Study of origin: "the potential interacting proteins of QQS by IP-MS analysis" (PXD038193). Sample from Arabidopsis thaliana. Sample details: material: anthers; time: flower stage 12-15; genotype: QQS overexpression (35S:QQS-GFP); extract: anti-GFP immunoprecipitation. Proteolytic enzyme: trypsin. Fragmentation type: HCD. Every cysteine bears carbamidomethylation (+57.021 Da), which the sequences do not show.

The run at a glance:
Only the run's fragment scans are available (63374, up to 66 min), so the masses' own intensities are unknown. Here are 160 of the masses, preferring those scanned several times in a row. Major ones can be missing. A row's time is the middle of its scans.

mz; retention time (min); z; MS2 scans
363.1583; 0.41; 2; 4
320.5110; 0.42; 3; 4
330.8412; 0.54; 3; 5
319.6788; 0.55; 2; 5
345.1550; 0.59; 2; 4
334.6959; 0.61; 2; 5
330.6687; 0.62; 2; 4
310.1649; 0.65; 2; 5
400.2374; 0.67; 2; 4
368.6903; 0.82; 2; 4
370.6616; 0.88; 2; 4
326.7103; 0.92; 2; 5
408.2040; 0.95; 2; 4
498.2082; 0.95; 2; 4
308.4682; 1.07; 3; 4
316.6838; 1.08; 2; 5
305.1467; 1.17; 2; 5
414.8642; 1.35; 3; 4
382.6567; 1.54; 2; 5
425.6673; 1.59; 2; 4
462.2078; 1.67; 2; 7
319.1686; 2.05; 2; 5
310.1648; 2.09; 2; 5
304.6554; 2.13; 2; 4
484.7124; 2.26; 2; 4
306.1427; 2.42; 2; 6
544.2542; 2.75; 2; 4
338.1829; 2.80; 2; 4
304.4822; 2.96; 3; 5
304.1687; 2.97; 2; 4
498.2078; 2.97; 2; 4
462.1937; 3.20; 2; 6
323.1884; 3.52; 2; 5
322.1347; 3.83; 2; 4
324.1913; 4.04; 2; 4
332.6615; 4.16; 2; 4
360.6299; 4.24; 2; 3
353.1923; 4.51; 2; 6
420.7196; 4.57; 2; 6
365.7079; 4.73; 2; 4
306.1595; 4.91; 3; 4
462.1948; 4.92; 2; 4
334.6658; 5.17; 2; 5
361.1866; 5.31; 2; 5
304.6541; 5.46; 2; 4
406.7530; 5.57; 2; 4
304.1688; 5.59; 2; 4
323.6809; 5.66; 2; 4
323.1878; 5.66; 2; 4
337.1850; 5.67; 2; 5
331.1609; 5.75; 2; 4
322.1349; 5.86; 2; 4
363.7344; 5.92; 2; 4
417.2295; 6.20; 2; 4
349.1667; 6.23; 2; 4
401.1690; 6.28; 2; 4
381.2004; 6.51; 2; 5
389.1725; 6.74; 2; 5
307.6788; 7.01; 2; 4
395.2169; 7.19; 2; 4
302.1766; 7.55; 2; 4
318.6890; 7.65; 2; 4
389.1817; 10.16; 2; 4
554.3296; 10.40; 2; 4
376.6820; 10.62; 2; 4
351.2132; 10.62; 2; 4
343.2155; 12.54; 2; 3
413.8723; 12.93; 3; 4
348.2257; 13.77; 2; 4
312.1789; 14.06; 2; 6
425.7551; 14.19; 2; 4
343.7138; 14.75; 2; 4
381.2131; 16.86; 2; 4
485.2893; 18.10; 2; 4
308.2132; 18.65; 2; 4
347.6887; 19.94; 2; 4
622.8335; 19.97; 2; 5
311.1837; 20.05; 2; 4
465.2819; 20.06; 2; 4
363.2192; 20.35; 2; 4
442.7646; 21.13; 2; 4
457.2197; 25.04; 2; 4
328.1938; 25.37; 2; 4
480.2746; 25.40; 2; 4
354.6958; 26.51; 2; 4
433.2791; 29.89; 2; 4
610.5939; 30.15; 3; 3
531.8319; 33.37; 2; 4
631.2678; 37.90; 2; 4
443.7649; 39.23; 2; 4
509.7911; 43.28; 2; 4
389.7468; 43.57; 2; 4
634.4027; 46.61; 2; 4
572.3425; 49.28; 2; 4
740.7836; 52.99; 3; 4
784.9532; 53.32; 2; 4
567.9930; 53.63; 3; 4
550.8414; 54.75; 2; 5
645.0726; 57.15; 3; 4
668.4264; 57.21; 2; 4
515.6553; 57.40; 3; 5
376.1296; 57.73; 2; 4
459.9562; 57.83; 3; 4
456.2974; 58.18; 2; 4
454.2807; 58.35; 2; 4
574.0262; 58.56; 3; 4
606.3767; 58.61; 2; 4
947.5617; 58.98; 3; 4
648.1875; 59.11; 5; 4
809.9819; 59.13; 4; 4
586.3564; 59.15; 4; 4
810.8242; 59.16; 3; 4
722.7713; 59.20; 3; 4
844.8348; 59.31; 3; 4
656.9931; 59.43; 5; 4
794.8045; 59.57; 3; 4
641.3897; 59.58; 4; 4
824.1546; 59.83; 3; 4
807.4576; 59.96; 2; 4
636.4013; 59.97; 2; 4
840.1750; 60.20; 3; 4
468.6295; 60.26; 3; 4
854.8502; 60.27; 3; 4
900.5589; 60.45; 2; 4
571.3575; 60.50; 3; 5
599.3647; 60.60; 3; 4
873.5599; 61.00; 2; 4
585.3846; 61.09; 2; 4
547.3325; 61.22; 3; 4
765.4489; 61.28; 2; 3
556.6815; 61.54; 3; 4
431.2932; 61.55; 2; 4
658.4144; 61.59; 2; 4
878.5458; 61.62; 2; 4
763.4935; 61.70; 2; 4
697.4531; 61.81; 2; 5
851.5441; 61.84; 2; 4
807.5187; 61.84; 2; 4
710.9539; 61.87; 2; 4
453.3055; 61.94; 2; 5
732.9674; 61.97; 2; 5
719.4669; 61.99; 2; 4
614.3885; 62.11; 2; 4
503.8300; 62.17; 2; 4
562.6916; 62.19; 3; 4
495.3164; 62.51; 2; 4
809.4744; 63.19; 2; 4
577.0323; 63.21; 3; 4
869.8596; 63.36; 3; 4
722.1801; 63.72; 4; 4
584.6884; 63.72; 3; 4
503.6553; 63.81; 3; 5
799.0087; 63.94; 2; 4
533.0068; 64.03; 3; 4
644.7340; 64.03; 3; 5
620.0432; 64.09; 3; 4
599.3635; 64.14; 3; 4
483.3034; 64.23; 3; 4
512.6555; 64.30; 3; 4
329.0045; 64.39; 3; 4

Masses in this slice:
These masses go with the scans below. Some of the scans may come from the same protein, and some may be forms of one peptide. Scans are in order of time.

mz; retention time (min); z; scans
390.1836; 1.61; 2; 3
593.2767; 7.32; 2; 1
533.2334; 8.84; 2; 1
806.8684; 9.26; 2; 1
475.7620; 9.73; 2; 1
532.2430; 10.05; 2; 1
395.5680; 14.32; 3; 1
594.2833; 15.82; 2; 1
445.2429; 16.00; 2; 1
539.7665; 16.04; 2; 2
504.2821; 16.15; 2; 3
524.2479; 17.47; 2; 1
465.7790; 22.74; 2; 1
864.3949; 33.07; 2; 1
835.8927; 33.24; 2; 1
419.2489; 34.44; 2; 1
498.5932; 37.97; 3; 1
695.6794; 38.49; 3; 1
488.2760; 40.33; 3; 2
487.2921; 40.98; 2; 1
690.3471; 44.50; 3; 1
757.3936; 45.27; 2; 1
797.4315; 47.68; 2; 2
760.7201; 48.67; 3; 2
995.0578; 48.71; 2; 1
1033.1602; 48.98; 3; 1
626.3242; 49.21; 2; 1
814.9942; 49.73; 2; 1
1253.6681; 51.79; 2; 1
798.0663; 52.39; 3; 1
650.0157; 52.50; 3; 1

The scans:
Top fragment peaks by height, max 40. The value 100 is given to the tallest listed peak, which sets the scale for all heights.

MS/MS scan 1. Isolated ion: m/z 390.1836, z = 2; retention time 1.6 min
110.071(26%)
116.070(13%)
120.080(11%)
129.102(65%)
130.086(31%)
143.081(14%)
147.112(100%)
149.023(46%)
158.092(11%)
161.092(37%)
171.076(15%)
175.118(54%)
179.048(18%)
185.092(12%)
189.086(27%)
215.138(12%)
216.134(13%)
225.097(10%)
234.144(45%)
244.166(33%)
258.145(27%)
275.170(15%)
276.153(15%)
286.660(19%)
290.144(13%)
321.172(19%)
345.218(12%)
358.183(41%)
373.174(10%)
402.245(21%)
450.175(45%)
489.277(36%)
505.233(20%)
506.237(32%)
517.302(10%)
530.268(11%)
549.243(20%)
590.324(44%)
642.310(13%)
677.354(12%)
What each peak is: 147.112 (y1+) | 244.166 (y2+) | 345.218 (y3+) | 517.302 (y5+) | 129.102 (y1-H2O+) | 130.086 (y1-NH3+) | 358.183 (prec-CH4SO++)
Match: M(ox)DATTPK
ID confidence: low
Competing matches: M(ox)DSPVSK (low); M(ox)DVAAEK (very low)
The evidence is split between these peptides.

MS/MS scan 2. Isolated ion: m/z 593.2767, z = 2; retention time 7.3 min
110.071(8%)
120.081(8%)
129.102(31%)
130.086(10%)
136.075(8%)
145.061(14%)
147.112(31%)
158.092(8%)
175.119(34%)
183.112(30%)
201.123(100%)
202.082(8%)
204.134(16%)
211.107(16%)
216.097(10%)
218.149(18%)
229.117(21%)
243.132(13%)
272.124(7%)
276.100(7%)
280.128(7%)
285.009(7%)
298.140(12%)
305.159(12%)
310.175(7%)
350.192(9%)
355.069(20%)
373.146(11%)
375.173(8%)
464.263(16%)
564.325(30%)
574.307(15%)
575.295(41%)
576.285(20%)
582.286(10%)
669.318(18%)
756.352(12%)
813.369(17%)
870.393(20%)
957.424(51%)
What each peak is: 147.112 (y1+) | 310.175 (y2+) | 582.286 (y5+) | 669.318 (y6+) | 756.352 (y7+) | 813.369 (y8+) | 870.393 (y9+) | 957.424 (y10+) | 229.117 (b2+) | 129.102 (y1-H2O+) | 130.086 (y1-NH3+) | 211.107 (b2-H2O+) | 298.140 (b3-H2O+) | 201.123 (a2+) | 145.061 (int SG) | 202.082 (int SGG) | 216.097 (int NT) | 136.075 (imm. Y)
Match: EVSGGSSGNTYK
ID confidence: fairly high

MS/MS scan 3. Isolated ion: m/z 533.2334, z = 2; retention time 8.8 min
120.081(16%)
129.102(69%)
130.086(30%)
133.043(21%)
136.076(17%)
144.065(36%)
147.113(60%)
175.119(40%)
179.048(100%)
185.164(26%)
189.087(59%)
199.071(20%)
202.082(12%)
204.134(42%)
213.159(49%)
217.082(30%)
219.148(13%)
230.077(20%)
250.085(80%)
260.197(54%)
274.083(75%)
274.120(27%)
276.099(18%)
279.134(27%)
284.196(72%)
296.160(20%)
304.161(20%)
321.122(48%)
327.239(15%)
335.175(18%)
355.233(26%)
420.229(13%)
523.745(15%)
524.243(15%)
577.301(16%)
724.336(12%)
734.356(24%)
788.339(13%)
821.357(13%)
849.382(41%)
What each peak is: 147.113 (y1+) | 260.197 (y2+) | 734.356 (y6+) | 849.382 (y7+) | 217.082 (b2+) | 129.102 (y1-H2O+) | 130.086 (y1-NH3+) | 199.071 (b2-H2O+) | 189.087 (a2+)
Match: DTDSEEELK
ID confidence: high

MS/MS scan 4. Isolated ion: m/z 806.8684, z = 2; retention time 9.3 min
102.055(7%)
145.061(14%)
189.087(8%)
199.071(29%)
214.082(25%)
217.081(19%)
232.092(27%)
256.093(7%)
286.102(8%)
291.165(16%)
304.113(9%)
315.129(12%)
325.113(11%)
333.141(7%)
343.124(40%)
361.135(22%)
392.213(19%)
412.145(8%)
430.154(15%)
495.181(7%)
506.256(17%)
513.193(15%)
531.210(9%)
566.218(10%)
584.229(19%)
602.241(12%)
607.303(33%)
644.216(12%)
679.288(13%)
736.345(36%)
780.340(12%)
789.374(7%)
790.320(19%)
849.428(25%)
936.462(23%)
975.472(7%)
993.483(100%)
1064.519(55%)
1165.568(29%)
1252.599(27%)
What each peak is: 291.165 (y3+) | 392.213 (y4+) | 506.256 (y5+) | 607.303 (y6+) | 736.345 (y7+) | 849.428 (y8+) | 936.462 (y9+) | 993.483 (y10+) | 1064.519 (y11+) | 1165.568 (y12+) | 1252.599 (y13+) | 145.061 (b2+) | 232.092 (b3+) | 361.135 (b4+) | 975.472 (y10-H2O+) | 214.082 (b3-H2O+) | 343.124 (b4-H2O+) | 430.154 (b5-H2O+) | 602.241 (b7-H2O+) | 333.141 (a4+) | 189.087 (int ST) | 199.071 (int SE-H2O) | 217.081 (int SE) | 286.102 (int SES-H2O) | 304.113 (int SES) | 102.055 (imm. E)
Match: SGSESTAGSIETNTGSK
ID confidence: high

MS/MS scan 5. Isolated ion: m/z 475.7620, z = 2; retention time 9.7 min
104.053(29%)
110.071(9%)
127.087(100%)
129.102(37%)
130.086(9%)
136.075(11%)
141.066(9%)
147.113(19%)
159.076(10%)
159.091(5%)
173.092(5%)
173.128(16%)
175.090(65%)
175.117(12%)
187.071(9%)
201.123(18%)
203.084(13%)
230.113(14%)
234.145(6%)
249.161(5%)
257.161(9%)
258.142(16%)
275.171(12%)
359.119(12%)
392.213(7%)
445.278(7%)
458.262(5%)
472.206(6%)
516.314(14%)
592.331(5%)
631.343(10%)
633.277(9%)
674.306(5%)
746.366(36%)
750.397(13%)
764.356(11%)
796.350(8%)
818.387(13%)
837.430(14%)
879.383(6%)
What each peak is: 147.113 (y1+) | 234.145 (y2+) | 392.213 (y4+) | 592.331 (y6+) | 750.397 (y8+) | 837.430 (y9+) | 201.123 (b2+) | 129.102 (y1-H2O+) | 130.086 (y1-NH3+) | 173.128 (a2+)
Match: ISSASISASK
ID confidence: high

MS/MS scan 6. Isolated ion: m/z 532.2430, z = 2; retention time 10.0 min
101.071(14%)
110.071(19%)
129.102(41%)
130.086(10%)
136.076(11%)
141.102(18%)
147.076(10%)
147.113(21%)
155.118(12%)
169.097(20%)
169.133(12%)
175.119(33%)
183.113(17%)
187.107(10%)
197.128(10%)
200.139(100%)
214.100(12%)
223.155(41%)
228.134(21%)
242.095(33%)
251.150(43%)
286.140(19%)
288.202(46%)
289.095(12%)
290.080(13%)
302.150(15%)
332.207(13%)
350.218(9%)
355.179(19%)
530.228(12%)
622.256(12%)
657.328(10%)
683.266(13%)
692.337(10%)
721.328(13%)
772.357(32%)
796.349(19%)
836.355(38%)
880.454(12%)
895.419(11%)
What each peak is: 175.119 (y1+) | 622.256 (y5+) | 721.328 (y6+) | 836.355 (y7+) | 228.134 (b2+) | 657.328 (y6-CH4SO+) | 772.357 (y7-CH4SO+) | 200.139 (a2+)
Match: NIDVEM(ox)NGR
ID confidence: high

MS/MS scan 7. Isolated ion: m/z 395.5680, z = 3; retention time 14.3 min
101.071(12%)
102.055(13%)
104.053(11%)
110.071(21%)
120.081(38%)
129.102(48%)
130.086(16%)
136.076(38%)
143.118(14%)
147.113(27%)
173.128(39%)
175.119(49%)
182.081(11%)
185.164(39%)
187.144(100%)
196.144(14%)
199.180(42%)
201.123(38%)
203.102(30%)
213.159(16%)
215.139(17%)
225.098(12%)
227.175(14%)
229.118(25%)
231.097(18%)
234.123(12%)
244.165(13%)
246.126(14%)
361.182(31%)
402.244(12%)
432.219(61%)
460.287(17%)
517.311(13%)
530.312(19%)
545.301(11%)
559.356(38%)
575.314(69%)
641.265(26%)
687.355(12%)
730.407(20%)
What each peak is: 147.113 (y1+) | 244.165 (y2+) | 730.407 (y7+) | 227.175 (b2+) | 129.102 (y1-H2O+) | 130.086 (y1-NH3+) | 199.180 (a2+) | 102.055 (imm. E)
Match: LLVEAESAKPK
ID confidence: fairly high

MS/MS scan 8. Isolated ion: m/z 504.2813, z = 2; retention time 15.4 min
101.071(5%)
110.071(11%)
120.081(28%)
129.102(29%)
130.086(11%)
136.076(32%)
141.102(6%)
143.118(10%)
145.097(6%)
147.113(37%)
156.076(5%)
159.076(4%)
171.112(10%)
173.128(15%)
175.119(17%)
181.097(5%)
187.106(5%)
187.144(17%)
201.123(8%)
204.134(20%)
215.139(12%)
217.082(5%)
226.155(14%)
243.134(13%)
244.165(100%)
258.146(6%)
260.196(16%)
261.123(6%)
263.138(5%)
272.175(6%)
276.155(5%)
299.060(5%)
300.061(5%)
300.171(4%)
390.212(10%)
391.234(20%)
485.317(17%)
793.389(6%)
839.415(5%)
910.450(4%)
What each peak is: none
Match: no peptide assigned

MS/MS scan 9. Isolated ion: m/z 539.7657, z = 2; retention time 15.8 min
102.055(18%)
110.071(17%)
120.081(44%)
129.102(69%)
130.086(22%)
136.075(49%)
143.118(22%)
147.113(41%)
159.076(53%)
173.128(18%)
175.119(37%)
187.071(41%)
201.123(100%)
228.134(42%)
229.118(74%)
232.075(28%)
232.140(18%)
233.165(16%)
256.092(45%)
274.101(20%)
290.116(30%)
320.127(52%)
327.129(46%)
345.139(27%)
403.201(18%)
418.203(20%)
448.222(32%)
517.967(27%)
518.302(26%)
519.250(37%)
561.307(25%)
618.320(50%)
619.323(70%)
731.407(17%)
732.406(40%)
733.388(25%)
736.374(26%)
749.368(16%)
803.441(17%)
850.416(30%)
What each peak is: 320.127 (y3+) | 448.222 (y4+) | 561.307 (y5+) | 749.368 (y7+) | 850.416 (y8+) | 229.118 (b2+) | 159.076 (y2-CH4SO+) | 201.123 (a2+) | 290.116 (int TGM) | 403.201 (int TGMI) | 102.055 (imm. E)
Match: VETGMIKPGM(ox)
ID confidence: fairly high
Competing matches: VETGMIKP(ox)GM (very low)
The doubt is over which residue is modified.

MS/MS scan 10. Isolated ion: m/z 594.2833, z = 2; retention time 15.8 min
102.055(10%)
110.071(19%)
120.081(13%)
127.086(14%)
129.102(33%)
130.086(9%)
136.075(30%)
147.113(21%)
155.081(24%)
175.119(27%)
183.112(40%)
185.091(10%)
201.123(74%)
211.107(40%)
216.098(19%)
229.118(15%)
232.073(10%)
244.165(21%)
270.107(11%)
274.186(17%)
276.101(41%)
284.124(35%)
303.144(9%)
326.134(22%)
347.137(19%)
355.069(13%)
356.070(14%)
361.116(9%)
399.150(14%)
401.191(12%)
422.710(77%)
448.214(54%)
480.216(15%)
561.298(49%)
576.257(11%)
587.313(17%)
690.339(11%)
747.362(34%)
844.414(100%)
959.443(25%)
What each peak is: 175.119 (y1+) | 448.214 (y4+) | 561.298 (y5+) | 690.339 (y6+) | 747.362 (y7+) | 844.414 (y8+) | 422.710 (y8++) | 959.443 (y9+) | 229.118 (b2+) | 211.107 (b2-H2O+) | 326.134 (b3-H2O+) | 102.055 (a1+) | 201.123 (a2+) | 127.086 (int PG-CO) | 155.081 (int PG) | 270.107 (int DPG) | 284.124 (int PGE) | 399.150 (int DPGE)
Match: EVDPGEIGSER
ID confidence: high

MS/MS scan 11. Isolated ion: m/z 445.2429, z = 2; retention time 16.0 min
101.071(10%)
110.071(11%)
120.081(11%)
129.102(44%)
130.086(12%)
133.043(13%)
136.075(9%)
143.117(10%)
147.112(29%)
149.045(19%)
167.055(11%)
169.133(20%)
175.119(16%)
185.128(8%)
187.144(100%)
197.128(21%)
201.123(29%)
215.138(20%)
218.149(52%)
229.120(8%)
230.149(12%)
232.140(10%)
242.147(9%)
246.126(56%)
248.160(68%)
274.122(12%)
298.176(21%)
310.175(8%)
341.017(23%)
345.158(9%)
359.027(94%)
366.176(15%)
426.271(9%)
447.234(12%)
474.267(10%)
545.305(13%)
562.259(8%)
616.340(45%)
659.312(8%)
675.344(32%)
What each peak is: 147.112 (y1+) | 310.175 (y2+) | 447.234 (y3+) | 562.259 (y4+) | 675.344 (y5+) | 215.138 (b2+) | 129.102 (y1-H2O+) | 130.086 (y1-NH3+) | 197.128 (b2-H2O+) | 187.144 (a2+) | 366.176 (int LDH) | 110.071 (imm. H) | 136.075 (imm. Y)
Match: TLLDHYK
ID confidence: high

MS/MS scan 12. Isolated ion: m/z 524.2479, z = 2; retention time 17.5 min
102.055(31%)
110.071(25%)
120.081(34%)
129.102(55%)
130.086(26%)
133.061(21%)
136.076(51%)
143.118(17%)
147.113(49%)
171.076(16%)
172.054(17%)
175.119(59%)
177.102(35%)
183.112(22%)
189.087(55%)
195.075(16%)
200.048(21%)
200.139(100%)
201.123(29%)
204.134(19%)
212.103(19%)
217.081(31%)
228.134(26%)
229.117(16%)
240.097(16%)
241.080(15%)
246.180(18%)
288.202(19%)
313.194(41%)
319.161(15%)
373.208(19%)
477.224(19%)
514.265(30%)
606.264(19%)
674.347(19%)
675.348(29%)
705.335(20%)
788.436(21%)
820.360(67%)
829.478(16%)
Against scan 6, the neutral mass is about 15.99 Da lighter. Shared peaks include that scan's b2+ and y1+. Shifted by that mass: scan 6's y5+ to 606.264, y6+ to 705.335, y7+ to 820.360.
What each peak is: 175.119 (y1+) | 477.224 (y4+) | 606.264 (y5+) | 705.335 (y6+) | 820.360 (y7+) | 228.134 (b2+) | 200.139 (a2+) | 102.055 (imm. E)
Match: NIDVEMNGR
ID confidence: high

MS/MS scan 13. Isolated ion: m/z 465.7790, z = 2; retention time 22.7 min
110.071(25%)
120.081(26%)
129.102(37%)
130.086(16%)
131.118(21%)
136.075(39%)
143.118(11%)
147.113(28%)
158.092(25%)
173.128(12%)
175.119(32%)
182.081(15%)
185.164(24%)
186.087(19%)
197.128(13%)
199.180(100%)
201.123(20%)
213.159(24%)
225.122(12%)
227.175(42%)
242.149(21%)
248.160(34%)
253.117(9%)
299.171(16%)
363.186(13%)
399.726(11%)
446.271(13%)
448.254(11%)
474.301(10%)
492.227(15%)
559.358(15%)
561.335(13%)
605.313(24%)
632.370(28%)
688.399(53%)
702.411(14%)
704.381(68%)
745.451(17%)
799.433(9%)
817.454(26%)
What each peak is: 147.113 (y1+) | 248.160 (y2+) | 363.186 (y3+) | 492.227 (y4+) | 605.313 (y5+) | 704.381 (y6+) | 227.175 (b2+) | 129.102 (y1-H2O+) | 130.086 (y1-NH3+) | 199.180 (a2+)
Match: IIVLEDTK
ID confidence: high

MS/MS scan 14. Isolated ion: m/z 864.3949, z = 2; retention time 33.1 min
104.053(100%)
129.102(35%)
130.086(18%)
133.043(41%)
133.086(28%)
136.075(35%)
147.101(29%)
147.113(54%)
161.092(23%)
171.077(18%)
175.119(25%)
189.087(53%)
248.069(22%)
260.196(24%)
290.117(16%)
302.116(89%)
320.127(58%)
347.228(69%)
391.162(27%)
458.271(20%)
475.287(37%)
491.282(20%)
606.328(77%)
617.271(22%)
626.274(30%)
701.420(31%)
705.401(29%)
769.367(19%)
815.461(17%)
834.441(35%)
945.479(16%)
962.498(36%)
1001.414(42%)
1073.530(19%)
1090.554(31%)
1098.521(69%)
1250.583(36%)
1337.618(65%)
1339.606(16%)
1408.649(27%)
What each peak is: 147.113 (y1+) | 260.196 (y2+) | 347.228 (y3+) | 475.287 (y4+) | 606.328 (y5+) | 705.401 (y6+) | 834.441 (y7+) | 962.498 (y8+) | 1090.554 (y9+) | 1250.583 (y10+) | 1337.618 (y11+) | 1408.649 (y12+) | 189.087 (b2+) | 320.127 (b3+) | 391.162 (b4+) | 129.102 (y1-H2O+) | 130.086 (y1-NH3+) | 945.479 (y8-NH3+) | 1073.530 (y9-NH3+) | 171.077 (b2-H2O+) | 302.116 (b3-H2O+) | 161.092 (a2+) | 248.069 (int SC) | 290.117 (int SMA) | 104.053 (imm. M) | 133.043 (imm. C(cam))
Match: TSMASCQQEVMQSLK
ID confidence: high

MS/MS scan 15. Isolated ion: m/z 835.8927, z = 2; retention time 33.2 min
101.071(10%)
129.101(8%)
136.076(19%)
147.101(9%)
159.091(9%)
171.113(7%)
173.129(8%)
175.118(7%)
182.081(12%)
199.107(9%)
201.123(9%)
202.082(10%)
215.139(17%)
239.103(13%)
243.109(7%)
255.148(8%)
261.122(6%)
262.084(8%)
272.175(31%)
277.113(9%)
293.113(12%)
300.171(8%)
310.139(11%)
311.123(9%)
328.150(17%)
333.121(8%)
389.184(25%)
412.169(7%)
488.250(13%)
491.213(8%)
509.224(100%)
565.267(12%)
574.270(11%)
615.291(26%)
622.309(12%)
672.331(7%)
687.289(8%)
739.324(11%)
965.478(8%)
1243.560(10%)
What each peak is: 739.324 (y6+) | 565.267 (y9++) | 1243.560 (y11+) | 300.171 (b2+) | 129.101 (y1-H2O+) | 272.175 (a2+) | 101.071 (imm. Q) | 136.076 (imm. Y) | 159.091 (imm. W)
Match: WIQGGQYVSDDQFK
ID confidence: fairly high

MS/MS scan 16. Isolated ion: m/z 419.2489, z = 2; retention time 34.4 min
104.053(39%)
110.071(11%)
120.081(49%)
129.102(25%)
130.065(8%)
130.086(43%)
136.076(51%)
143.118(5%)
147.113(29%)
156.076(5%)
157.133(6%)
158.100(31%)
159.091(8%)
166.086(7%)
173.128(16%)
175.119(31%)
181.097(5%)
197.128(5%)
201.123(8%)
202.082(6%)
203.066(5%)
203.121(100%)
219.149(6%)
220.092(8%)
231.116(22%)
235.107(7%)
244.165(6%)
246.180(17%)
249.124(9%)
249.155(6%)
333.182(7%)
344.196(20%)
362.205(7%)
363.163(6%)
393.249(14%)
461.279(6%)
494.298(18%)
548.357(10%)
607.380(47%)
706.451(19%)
What each peak is: 147.113 (y1+) | 246.180 (y2+) | 393.249 (y3+) | 494.298 (y4+) | 607.380 (y5+) | 706.451 (y6+) | 231.116 (b2+) | 344.196 (b3+) | 129.102 (y1-H2O+) | 130.086 (y1-NH3+) | 203.121 (a2+) | 249.124 (int TF) | 362.205 (int ITF) | 104.053 (imm. M) | 120.081 (imm. F)
Match: MVITFVK
ID confidence: high

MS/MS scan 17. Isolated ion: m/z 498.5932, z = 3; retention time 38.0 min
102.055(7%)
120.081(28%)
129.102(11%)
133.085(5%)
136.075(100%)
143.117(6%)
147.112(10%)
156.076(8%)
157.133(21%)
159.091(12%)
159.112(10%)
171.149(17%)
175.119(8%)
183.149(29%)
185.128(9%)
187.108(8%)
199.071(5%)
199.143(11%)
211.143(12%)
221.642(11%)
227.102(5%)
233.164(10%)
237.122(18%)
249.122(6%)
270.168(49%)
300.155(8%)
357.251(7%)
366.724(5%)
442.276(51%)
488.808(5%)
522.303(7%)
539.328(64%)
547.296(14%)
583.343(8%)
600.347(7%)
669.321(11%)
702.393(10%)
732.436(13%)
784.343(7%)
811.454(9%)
What each peak is: 175.119 (y1+) | 442.276 (y4+) | 221.642 (y4++) | 539.328 (y5+) | 270.168 (y5++) | 702.393 (y6+) | 199.143 (b2+) | 522.303 (y5-NH3+) | 171.149 (a2+) | 183.149 (int PL-CO) | 211.143 (int PL) | 249.122 (int TF) | 102.055 (imm. E) | 120.081 (imm. F) | 136.075 (imm. Y)
Match: VVETFSEYPPLGR
ID confidence: fairly high

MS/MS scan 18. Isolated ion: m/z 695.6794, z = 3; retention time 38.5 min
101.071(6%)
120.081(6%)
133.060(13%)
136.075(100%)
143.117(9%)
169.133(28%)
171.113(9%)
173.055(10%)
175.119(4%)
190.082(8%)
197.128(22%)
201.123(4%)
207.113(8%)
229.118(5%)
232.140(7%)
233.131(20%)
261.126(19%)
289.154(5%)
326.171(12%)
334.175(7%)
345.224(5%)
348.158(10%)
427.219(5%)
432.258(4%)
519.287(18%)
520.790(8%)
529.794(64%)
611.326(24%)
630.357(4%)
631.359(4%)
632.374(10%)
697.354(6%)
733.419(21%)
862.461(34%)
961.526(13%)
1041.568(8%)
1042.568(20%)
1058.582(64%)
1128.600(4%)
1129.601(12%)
What each peak is: 133.060 (y1+) | 190.082 (y2+) | 173.055 (y2-NH3+) | 101.071 (a2+) | 120.081 (imm. F)
Match: GAANFTSQVIIM(ox)NHPGQIGN
ID confidence: low

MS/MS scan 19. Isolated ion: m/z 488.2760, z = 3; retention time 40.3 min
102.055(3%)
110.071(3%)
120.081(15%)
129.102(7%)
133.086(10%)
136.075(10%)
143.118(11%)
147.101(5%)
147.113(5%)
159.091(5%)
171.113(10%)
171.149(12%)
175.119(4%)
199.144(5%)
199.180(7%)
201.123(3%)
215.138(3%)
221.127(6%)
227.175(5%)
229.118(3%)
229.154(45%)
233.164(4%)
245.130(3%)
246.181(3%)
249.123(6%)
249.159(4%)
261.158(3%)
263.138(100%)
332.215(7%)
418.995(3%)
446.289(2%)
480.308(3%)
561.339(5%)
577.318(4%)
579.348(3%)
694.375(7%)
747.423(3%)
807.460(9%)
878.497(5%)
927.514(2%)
What each peak is: 147.113 (y1+) | 246.181 (y2+) | 577.318 (y5+) | 747.423 (y7+) | 199.144 (b2+) | 129.102 (y1-H2O+) | 229.154 (y2-NH3+) | 927.514 (y9-H2O+) | 171.149 (a2+) | 102.055 (imm. E) | 120.081 (imm. F)
Match: VVTFAPTGLTTEVK
ID confidence: medium

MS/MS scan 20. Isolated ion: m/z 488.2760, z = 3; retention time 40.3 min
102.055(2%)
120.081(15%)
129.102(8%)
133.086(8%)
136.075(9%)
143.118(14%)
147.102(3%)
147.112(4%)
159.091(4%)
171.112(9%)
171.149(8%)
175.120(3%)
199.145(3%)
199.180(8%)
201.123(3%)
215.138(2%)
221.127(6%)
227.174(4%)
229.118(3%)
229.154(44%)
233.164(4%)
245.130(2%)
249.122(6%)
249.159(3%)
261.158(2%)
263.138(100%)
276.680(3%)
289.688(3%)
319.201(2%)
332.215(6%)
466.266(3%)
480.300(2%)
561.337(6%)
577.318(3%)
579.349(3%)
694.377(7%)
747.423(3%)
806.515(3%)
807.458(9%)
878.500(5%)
What each peak is: 147.112 (y1+) | 577.318 (y5+) | 747.423 (y7+) | 199.145 (b2+) | 129.102 (y1-H2O+) | 229.154 (y2-NH3+) | 171.149 (a2+) | 102.055 (imm. E) | 120.081 (imm. F)
Match: VVTFAPTGLTTEVK
ID confidence: low

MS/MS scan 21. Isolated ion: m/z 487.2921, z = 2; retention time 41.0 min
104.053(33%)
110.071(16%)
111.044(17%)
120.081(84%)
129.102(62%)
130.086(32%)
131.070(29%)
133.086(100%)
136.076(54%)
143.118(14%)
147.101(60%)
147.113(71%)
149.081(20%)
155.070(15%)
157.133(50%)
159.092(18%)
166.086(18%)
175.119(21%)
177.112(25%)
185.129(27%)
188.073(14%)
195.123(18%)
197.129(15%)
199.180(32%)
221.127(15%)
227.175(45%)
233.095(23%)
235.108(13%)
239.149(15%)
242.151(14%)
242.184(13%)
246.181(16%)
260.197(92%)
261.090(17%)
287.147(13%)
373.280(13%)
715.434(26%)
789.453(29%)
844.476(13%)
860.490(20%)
What each peak is: 147.113 (y1+) | 260.197 (y2+) | 373.280 (y3+) | 789.453 (y7+) | 860.490 (y8+) | 185.129 (b2+) | 242.151 (b3+) | 129.102 (y1-H2O+) | 130.086 (y1-NH3+) | 242.184 (y2-H2O+) | 157.133 (a2+) | 104.053 (imm. M)
Match: LAGVEMILK
ID confidence: high

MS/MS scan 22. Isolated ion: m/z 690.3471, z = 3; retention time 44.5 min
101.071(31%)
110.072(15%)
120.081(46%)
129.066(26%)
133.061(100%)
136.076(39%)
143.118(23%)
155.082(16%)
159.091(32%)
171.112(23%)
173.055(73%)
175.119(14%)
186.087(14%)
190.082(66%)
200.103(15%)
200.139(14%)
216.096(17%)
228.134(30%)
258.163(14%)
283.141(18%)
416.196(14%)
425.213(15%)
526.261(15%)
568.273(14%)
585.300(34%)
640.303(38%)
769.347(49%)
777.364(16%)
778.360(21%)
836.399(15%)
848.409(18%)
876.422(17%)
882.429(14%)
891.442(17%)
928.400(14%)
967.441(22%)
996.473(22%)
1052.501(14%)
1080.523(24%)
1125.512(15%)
What each peak is: 133.061 (y1+) | 190.082 (y2+) | 585.300 (y6+) | 836.399 (y8+) | 967.441 (y9+) | 1080.523 (y10+) | 129.066 (b2+) | 200.103 (b3+) | 876.422 (b9+) | 173.055 (y2-NH3+) | 568.273 (y6-NH3+) | 101.071 (a2+) | 143.118 (int IG-CO) | 155.082 (int PG) | 171.112 (int IG) | 186.087 (int AN) | 200.139 (int QV-CO) | 216.096 (int SQ) | 228.134 (int QV) | 283.141 (int PGQ) | 110.072 (imm. H) | 120.081 (imm. F)
Match: GAANFTSQVIIMNHPGQIGN
ID confidence: high

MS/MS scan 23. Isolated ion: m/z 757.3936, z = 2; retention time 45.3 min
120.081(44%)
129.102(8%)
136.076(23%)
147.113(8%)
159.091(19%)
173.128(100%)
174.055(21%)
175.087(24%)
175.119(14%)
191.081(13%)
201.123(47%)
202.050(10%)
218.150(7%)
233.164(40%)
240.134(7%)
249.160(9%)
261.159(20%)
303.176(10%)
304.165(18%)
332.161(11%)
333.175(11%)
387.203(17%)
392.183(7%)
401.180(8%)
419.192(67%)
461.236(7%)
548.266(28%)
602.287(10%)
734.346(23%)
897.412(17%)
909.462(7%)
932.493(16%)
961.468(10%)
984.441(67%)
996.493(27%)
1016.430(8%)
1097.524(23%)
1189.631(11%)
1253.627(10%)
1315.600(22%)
What each peak is: 175.119 (y1+) | 303.176 (y2+) | 909.462 (y7+) | 996.493 (y8+) | 1253.627 (y11+) | 261.159 (b2+) | 932.493 (y8-CH4SO+) | 1189.631 (y11-CH4SO+) | 387.203 (b4-H2O+) | 233.164 (a2+) | 120.081 (imm. F)
Match: FLGSISAM(ox)QFIQR
ID confidence: medium

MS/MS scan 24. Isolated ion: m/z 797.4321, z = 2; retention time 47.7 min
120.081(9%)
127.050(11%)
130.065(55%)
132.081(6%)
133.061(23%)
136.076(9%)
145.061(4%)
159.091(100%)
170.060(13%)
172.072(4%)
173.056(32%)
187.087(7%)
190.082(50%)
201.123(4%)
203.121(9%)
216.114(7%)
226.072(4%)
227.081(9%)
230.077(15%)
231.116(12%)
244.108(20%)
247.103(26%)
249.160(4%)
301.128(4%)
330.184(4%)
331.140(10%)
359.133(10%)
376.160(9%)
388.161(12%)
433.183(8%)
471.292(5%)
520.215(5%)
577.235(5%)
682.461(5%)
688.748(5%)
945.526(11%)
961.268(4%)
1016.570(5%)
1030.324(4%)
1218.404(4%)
What each peak is: 945.526 (y9+) | 1016.570 (y10+) | 231.116 (b2+) | 330.184 (b3+) | 203.121 (a2+) | 120.081 (imm. F)
Match: MVVTFAPTGLTTEVK
ID confidence: low

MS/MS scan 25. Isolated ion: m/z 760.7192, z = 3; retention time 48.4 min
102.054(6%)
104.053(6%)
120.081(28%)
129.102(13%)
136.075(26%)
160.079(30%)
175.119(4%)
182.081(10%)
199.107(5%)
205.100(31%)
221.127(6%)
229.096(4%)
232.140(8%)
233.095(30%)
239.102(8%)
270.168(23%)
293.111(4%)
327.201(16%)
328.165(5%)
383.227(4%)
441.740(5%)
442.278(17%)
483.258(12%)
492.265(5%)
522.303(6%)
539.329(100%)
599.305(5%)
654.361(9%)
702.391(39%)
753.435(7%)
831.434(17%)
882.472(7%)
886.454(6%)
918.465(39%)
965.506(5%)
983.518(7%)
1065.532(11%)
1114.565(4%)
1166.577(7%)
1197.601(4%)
Against scan 17, this peptide measures about 786.38 Da heavier. Shared peaks include scan 17's y1+, y4+, y5+, y5++ and y6+.
What each peak is: 175.119 (y1+) | 232.140 (y2+) | 442.278 (y4+) | 539.329 (y5+) | 270.168 (y5++) | 702.391 (y6+) | 831.434 (y7+) | 918.465 (y8+) | 1065.532 (y9+) | 1166.577 (y10+) | 233.095 (b2+) | 886.454 (b8+) | 1114.565 (b10+) | 522.303 (y5-NH3+) | 1197.601 (b11-H2O+) | 599.305 (b11-H2O++) | 205.100 (a2+) | 199.107 (int TP) | 293.111 (int EY) | 327.201 (int PTK) | 654.361 (int PTKPMV) | 102.054 (imm. E) | 104.053 (imm. M) | 120.081 (imm. F) | 136.075 (imm. Y)
Match: MTPTKPMVVETFSEYPPLGR
ID confidence: high

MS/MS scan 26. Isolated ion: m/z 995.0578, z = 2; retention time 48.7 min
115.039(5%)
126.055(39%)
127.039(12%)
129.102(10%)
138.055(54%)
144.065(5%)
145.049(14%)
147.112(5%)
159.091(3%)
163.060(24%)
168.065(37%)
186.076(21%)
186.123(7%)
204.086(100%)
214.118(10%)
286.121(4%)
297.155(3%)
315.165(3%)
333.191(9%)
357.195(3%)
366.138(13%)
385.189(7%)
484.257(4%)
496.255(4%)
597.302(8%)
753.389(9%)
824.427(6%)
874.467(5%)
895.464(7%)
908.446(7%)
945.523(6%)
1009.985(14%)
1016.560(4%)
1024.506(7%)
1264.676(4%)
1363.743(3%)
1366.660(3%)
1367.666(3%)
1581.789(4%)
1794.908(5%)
What each peak is: 147.112 (y1+) | 945.523 (y9+) | 1016.560 (y10+) | 1264.676 (y12+) | 1363.743 (y13+) | 874.467 (y17++) | 129.102 (y1-H2O+)
Match: IKPGMVVTFAPTGLTTEVK
ID confidence: fairly high

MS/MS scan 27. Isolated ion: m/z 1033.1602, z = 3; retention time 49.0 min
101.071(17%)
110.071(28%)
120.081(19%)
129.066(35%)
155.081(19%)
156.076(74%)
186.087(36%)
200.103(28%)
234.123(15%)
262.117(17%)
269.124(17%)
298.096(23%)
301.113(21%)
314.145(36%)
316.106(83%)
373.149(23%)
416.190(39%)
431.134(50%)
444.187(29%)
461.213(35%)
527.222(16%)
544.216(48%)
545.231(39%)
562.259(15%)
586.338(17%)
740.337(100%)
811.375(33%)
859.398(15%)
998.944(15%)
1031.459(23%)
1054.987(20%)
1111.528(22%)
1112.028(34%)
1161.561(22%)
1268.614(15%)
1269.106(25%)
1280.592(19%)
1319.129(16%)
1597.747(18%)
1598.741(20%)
What each peak is: 156.076 (y1+) | 316.106 (y2+) | 431.134 (y3+) | 544.216 (y4+) | 740.337 (y6+) | 811.375 (y7+) | 1031.459 (y9+) | 1597.747 (y15+) | 1054.987 (y19++) | 1111.528 (y20++) | 1268.614 (y23++) | 1319.129 (y24++) | 129.066 (b2+) | 200.103 (b3+) | 314.145 (b4+) | 461.213 (b5+) | 562.259 (b6+) | 298.096 (y2-H2O+) | 444.187 (b5-NH3+) | 545.231 (b6-NH3+) | 859.398 (b9-NH3+) | 1269.106 (b25-NH3++) | 101.071 (a2+) | 155.081 (int PG) | 186.087 (int AN) | 234.123 (int NF-CO) | 262.117 (int NF) | 110.071 (imm. H) | 120.081 (imm. F) | 1112.028 (y20++ 13C) | 1598.741 (y15+ 13C)
Match: GAANFTSQVIIM(ox)NHPGQIGNGYAPVLDCH
ID confidence: high

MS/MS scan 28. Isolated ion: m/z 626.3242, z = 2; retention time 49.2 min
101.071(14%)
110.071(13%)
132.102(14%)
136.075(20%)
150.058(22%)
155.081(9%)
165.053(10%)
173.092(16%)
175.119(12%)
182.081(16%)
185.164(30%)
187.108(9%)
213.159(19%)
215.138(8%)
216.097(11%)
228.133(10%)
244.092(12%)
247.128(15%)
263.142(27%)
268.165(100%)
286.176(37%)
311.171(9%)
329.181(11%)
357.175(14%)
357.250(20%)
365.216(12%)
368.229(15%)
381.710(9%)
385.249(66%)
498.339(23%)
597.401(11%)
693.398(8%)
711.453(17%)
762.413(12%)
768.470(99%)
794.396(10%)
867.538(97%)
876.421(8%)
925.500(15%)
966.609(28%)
Relative to scan 22, the neutral mass is about 817.39 Da lighter. The peaks in common include that scan's b9+. Moved by the same mass: that scan's y9+ to 150.058 (y1+ here), y10+ to 263.142 (y2+ here).
What each peak is: 150.058 (y1+) | 263.142 (y2+) | 876.421 (b9+) | 101.071 (a2+)
Match: GAANFTSQVIIM
ID confidence: medium

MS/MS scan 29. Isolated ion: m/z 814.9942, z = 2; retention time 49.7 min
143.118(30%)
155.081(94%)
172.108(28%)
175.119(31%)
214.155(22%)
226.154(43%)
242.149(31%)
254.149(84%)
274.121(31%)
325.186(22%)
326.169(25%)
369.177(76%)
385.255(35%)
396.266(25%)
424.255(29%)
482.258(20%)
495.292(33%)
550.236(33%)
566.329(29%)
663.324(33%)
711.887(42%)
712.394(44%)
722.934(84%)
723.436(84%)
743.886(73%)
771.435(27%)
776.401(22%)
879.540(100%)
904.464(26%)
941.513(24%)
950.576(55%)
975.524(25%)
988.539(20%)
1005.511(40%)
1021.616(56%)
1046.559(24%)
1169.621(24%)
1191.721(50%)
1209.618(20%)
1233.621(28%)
What each peak is: 175.119 (y1+) | 385.255 (y3+) | 879.540 (y8+) | 950.576 (y9+) | 1021.616 (y10+) | 1191.721 (y12+) | 722.934 (y15++) | 495.292 (b6+) | 242.149 (int GLA) | 254.149 (int PGV) | 325.186 (int APGV) | 424.255 (int PGVGL) | 723.436 (y15++ 13C)
Match: LAPGVGLAAPQIGVPLR
ID confidence: high

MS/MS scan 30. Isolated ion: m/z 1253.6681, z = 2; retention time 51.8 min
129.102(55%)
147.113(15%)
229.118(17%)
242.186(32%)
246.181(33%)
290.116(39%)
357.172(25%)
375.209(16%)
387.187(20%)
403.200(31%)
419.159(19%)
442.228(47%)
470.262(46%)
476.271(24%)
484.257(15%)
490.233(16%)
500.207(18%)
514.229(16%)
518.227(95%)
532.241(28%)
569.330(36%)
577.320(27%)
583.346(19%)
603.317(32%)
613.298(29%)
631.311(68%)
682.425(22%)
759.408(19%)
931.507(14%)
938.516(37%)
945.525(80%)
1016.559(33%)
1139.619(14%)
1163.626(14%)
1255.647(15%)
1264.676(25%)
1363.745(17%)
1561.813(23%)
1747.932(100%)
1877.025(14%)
Compared with scan 26, the neutral mass is about 517.22 Da heavier. Recurring here: scan 26's y1+, y9+, y10+, y12+ and y13+.
What each peak is: 147.113 (y1+) | 246.181 (y2+) | 476.271 (y4+) | 577.320 (y5+) | 945.525 (y9+) | 1016.559 (y10+) | 1163.626 (y11+) | 1264.676 (y12+) | 1363.745 (y13+) | 1747.932 (y17+) | 938.516 (y18++) | 1139.619 (y22++) | 229.118 (b2+) | 387.187 (b4+) | 518.227 (b5+) | 631.311 (b6+) | 759.408 (b7+) | 1561.813 (b15+) | 129.102 (y1-H2O+) | 613.298 (b6-H2O+) | 490.233 (a5+) | 603.317 (a6+) | 242.186 (int IK) | 290.116 (int TGM) | 403.200 (int TGMI) | 419.159 (int ETGM) | 470.262 (int PTGLT) | 484.257 (int PGMVV)
Match: VETGMIKPGMVVTFAPTGLTTEVK
ID confidence: high

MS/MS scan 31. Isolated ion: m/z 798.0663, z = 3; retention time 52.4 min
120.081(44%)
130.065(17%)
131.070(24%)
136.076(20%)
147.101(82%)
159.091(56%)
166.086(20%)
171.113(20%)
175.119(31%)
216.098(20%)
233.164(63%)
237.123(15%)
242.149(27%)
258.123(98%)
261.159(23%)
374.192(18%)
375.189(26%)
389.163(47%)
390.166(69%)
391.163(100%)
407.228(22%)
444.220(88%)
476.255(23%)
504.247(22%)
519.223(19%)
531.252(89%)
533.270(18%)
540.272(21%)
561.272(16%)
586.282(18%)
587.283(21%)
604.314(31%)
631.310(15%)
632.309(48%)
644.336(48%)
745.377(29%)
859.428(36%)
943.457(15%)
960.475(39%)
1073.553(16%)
What each peak is: 175.119 (y1+) | 444.220 (y4+) | 531.252 (y5+) | 644.336 (y6+) | 745.377 (y7+) | 859.428 (y8+) | 960.475 (y9+) | 1073.553 (y10+) | 261.159 (b2+) | 233.164 (a2+) | 216.098 (int GTG) | 120.081 (imm. F) | 159.091 (imm. W)
Match: LFPTTGTGAWESALTNTLSPGDR
ID confidence: fairly high

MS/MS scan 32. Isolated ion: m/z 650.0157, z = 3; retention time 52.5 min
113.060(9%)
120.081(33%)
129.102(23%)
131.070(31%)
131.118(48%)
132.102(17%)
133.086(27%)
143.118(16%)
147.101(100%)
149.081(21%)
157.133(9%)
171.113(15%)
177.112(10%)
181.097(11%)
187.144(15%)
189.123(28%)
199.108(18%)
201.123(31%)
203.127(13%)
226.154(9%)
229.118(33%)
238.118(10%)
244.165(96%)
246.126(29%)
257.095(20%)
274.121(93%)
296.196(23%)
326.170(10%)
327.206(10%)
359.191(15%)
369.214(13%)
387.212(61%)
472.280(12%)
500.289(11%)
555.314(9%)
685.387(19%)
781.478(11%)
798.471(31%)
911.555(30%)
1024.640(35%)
What each peak is: 132.102 (y1+) | 189.123 (y2+) | 229.118 (b2+) | 171.113 (y2-H2O+) | 369.214 (y4-H2O+) | 201.123 (a2+) | 120.081 (imm. F)
Match: VETGMIKPGMVVTFAPTGL
ID confidence: low

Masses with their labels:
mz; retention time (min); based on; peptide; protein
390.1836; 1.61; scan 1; M(ox)DATTPK (only a guess); A1, if the peptide is right
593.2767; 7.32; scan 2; EVSGGSSGNTYK; DUF1216 domain-containing protein (A0A654FGT3)
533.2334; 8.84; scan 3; DTDSEEELK; CAM2 (or a close relative)
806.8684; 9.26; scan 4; SGSESTAGSIETNTGSK; DUF1216 domain-containing protein (A0A654FGT3)
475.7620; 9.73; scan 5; ISSASISASK; DUF1216 domain-containing protein (A0A654FGT3)
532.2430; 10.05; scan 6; NIDVEM(ox)NGR; DUF1216 domain-containing protein (A0A654FGT3)
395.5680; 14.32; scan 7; LLVEAESAKPK; IQD31
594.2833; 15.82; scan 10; EVDPGEIGSER; PDF1A
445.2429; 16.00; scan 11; TLLDHYK; AGT1
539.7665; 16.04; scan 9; VETGMIKPGM(ox) (site uncertain); A1
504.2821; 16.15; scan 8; unknown; -
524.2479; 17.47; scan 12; NIDVEMNGR; DUF1216 domain-containing protein (A0A654FGT3)
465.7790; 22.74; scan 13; IIVLEDTK; PDF1A
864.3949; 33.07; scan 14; TSMASCQQEVMQSLK; DUF1216 domain-containing protein (A0A654FGT3)
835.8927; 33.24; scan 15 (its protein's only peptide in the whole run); WIQGGQYVSDDQFK; CYP86C2 (A0A178V8U5) (rests on one peptide)
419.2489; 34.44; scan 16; MVITFVK; DUF1216 domain-containing protein (A0A654FGT3)
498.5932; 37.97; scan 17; VVETFSEYPPLGR; A1
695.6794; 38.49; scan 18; GAANFTSQVIIM(ox)NHPGQIGN (only a guess); A1, if the peptide is right
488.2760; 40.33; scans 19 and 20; VVTFAPTGLTTEVK (uncertain); A1, if the peptide is right
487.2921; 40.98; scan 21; LAGVEMILK; AGT1
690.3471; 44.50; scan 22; GAANFTSQVIIMNHPGQIGN; A1
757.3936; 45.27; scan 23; FLGSISAM(ox)QFIQR (uncertain); psbF, if the peptide is right
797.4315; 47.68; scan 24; MVVTFAPTGLTTEVK (uncertain); A1, if the peptide is right
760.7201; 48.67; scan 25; MTPTKPMVVETFSEYPPLGR; A1
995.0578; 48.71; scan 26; IKPGMVVTFAPTGLTTEVK; A1
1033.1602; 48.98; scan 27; GAANFTSQVIIM(ox)NHPGQIGNGYAPVLDCH; A1
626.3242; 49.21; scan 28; GAANFTSQVIIM (uncertain); A1, if the peptide is right
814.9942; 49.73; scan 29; LAPGVGLAAPQIGVPLR; PDF1A
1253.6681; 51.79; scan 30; VETGMIKPGMVVTFAPTGLTTEVK; A1
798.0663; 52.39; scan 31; LFPTTGTGAWESALTNTLSPGDR; AGT1
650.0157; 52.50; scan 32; VETGMIKPGMVVTFAPTGL (uncertain); A1, if the peptide is right

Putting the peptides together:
- Scans 2, 4, 5, 6, 12, 14 and 16: 6 peptides of DUF1216 domain-containing protein (At3g28790, A0A654FGT3). These scans cover residues 82-100, 162-168, 222-238, 253-264 and 525-539 of its 608 residues.
- Scans 9, 17, 22, 25, 26, 27 and 30: 7 peptides of Elongation factor 1-alpha 1 (A1, P0DH99). These scans cover residues 255-278, 324-352 and 392-411 of its 449 residues. Scans 1, 18, 19, 20, 24, 28 and 32 may belong here too.
- Scans 10, 13 and 29: 3 peptides of Peptide deformylase 1A, chloroplastic/mitochondrial (PDF1A, Q9FV53). These scans cover residues 97-107 and 121-145 of its 269 residues.
- Scans 11, 21 and 31: 3 peptides of Serine--glyoxylate aminotransferase (AGT1, Q56YA5). These scans cover residues 64-86, 161-167 and 363-371 of its 401 residues.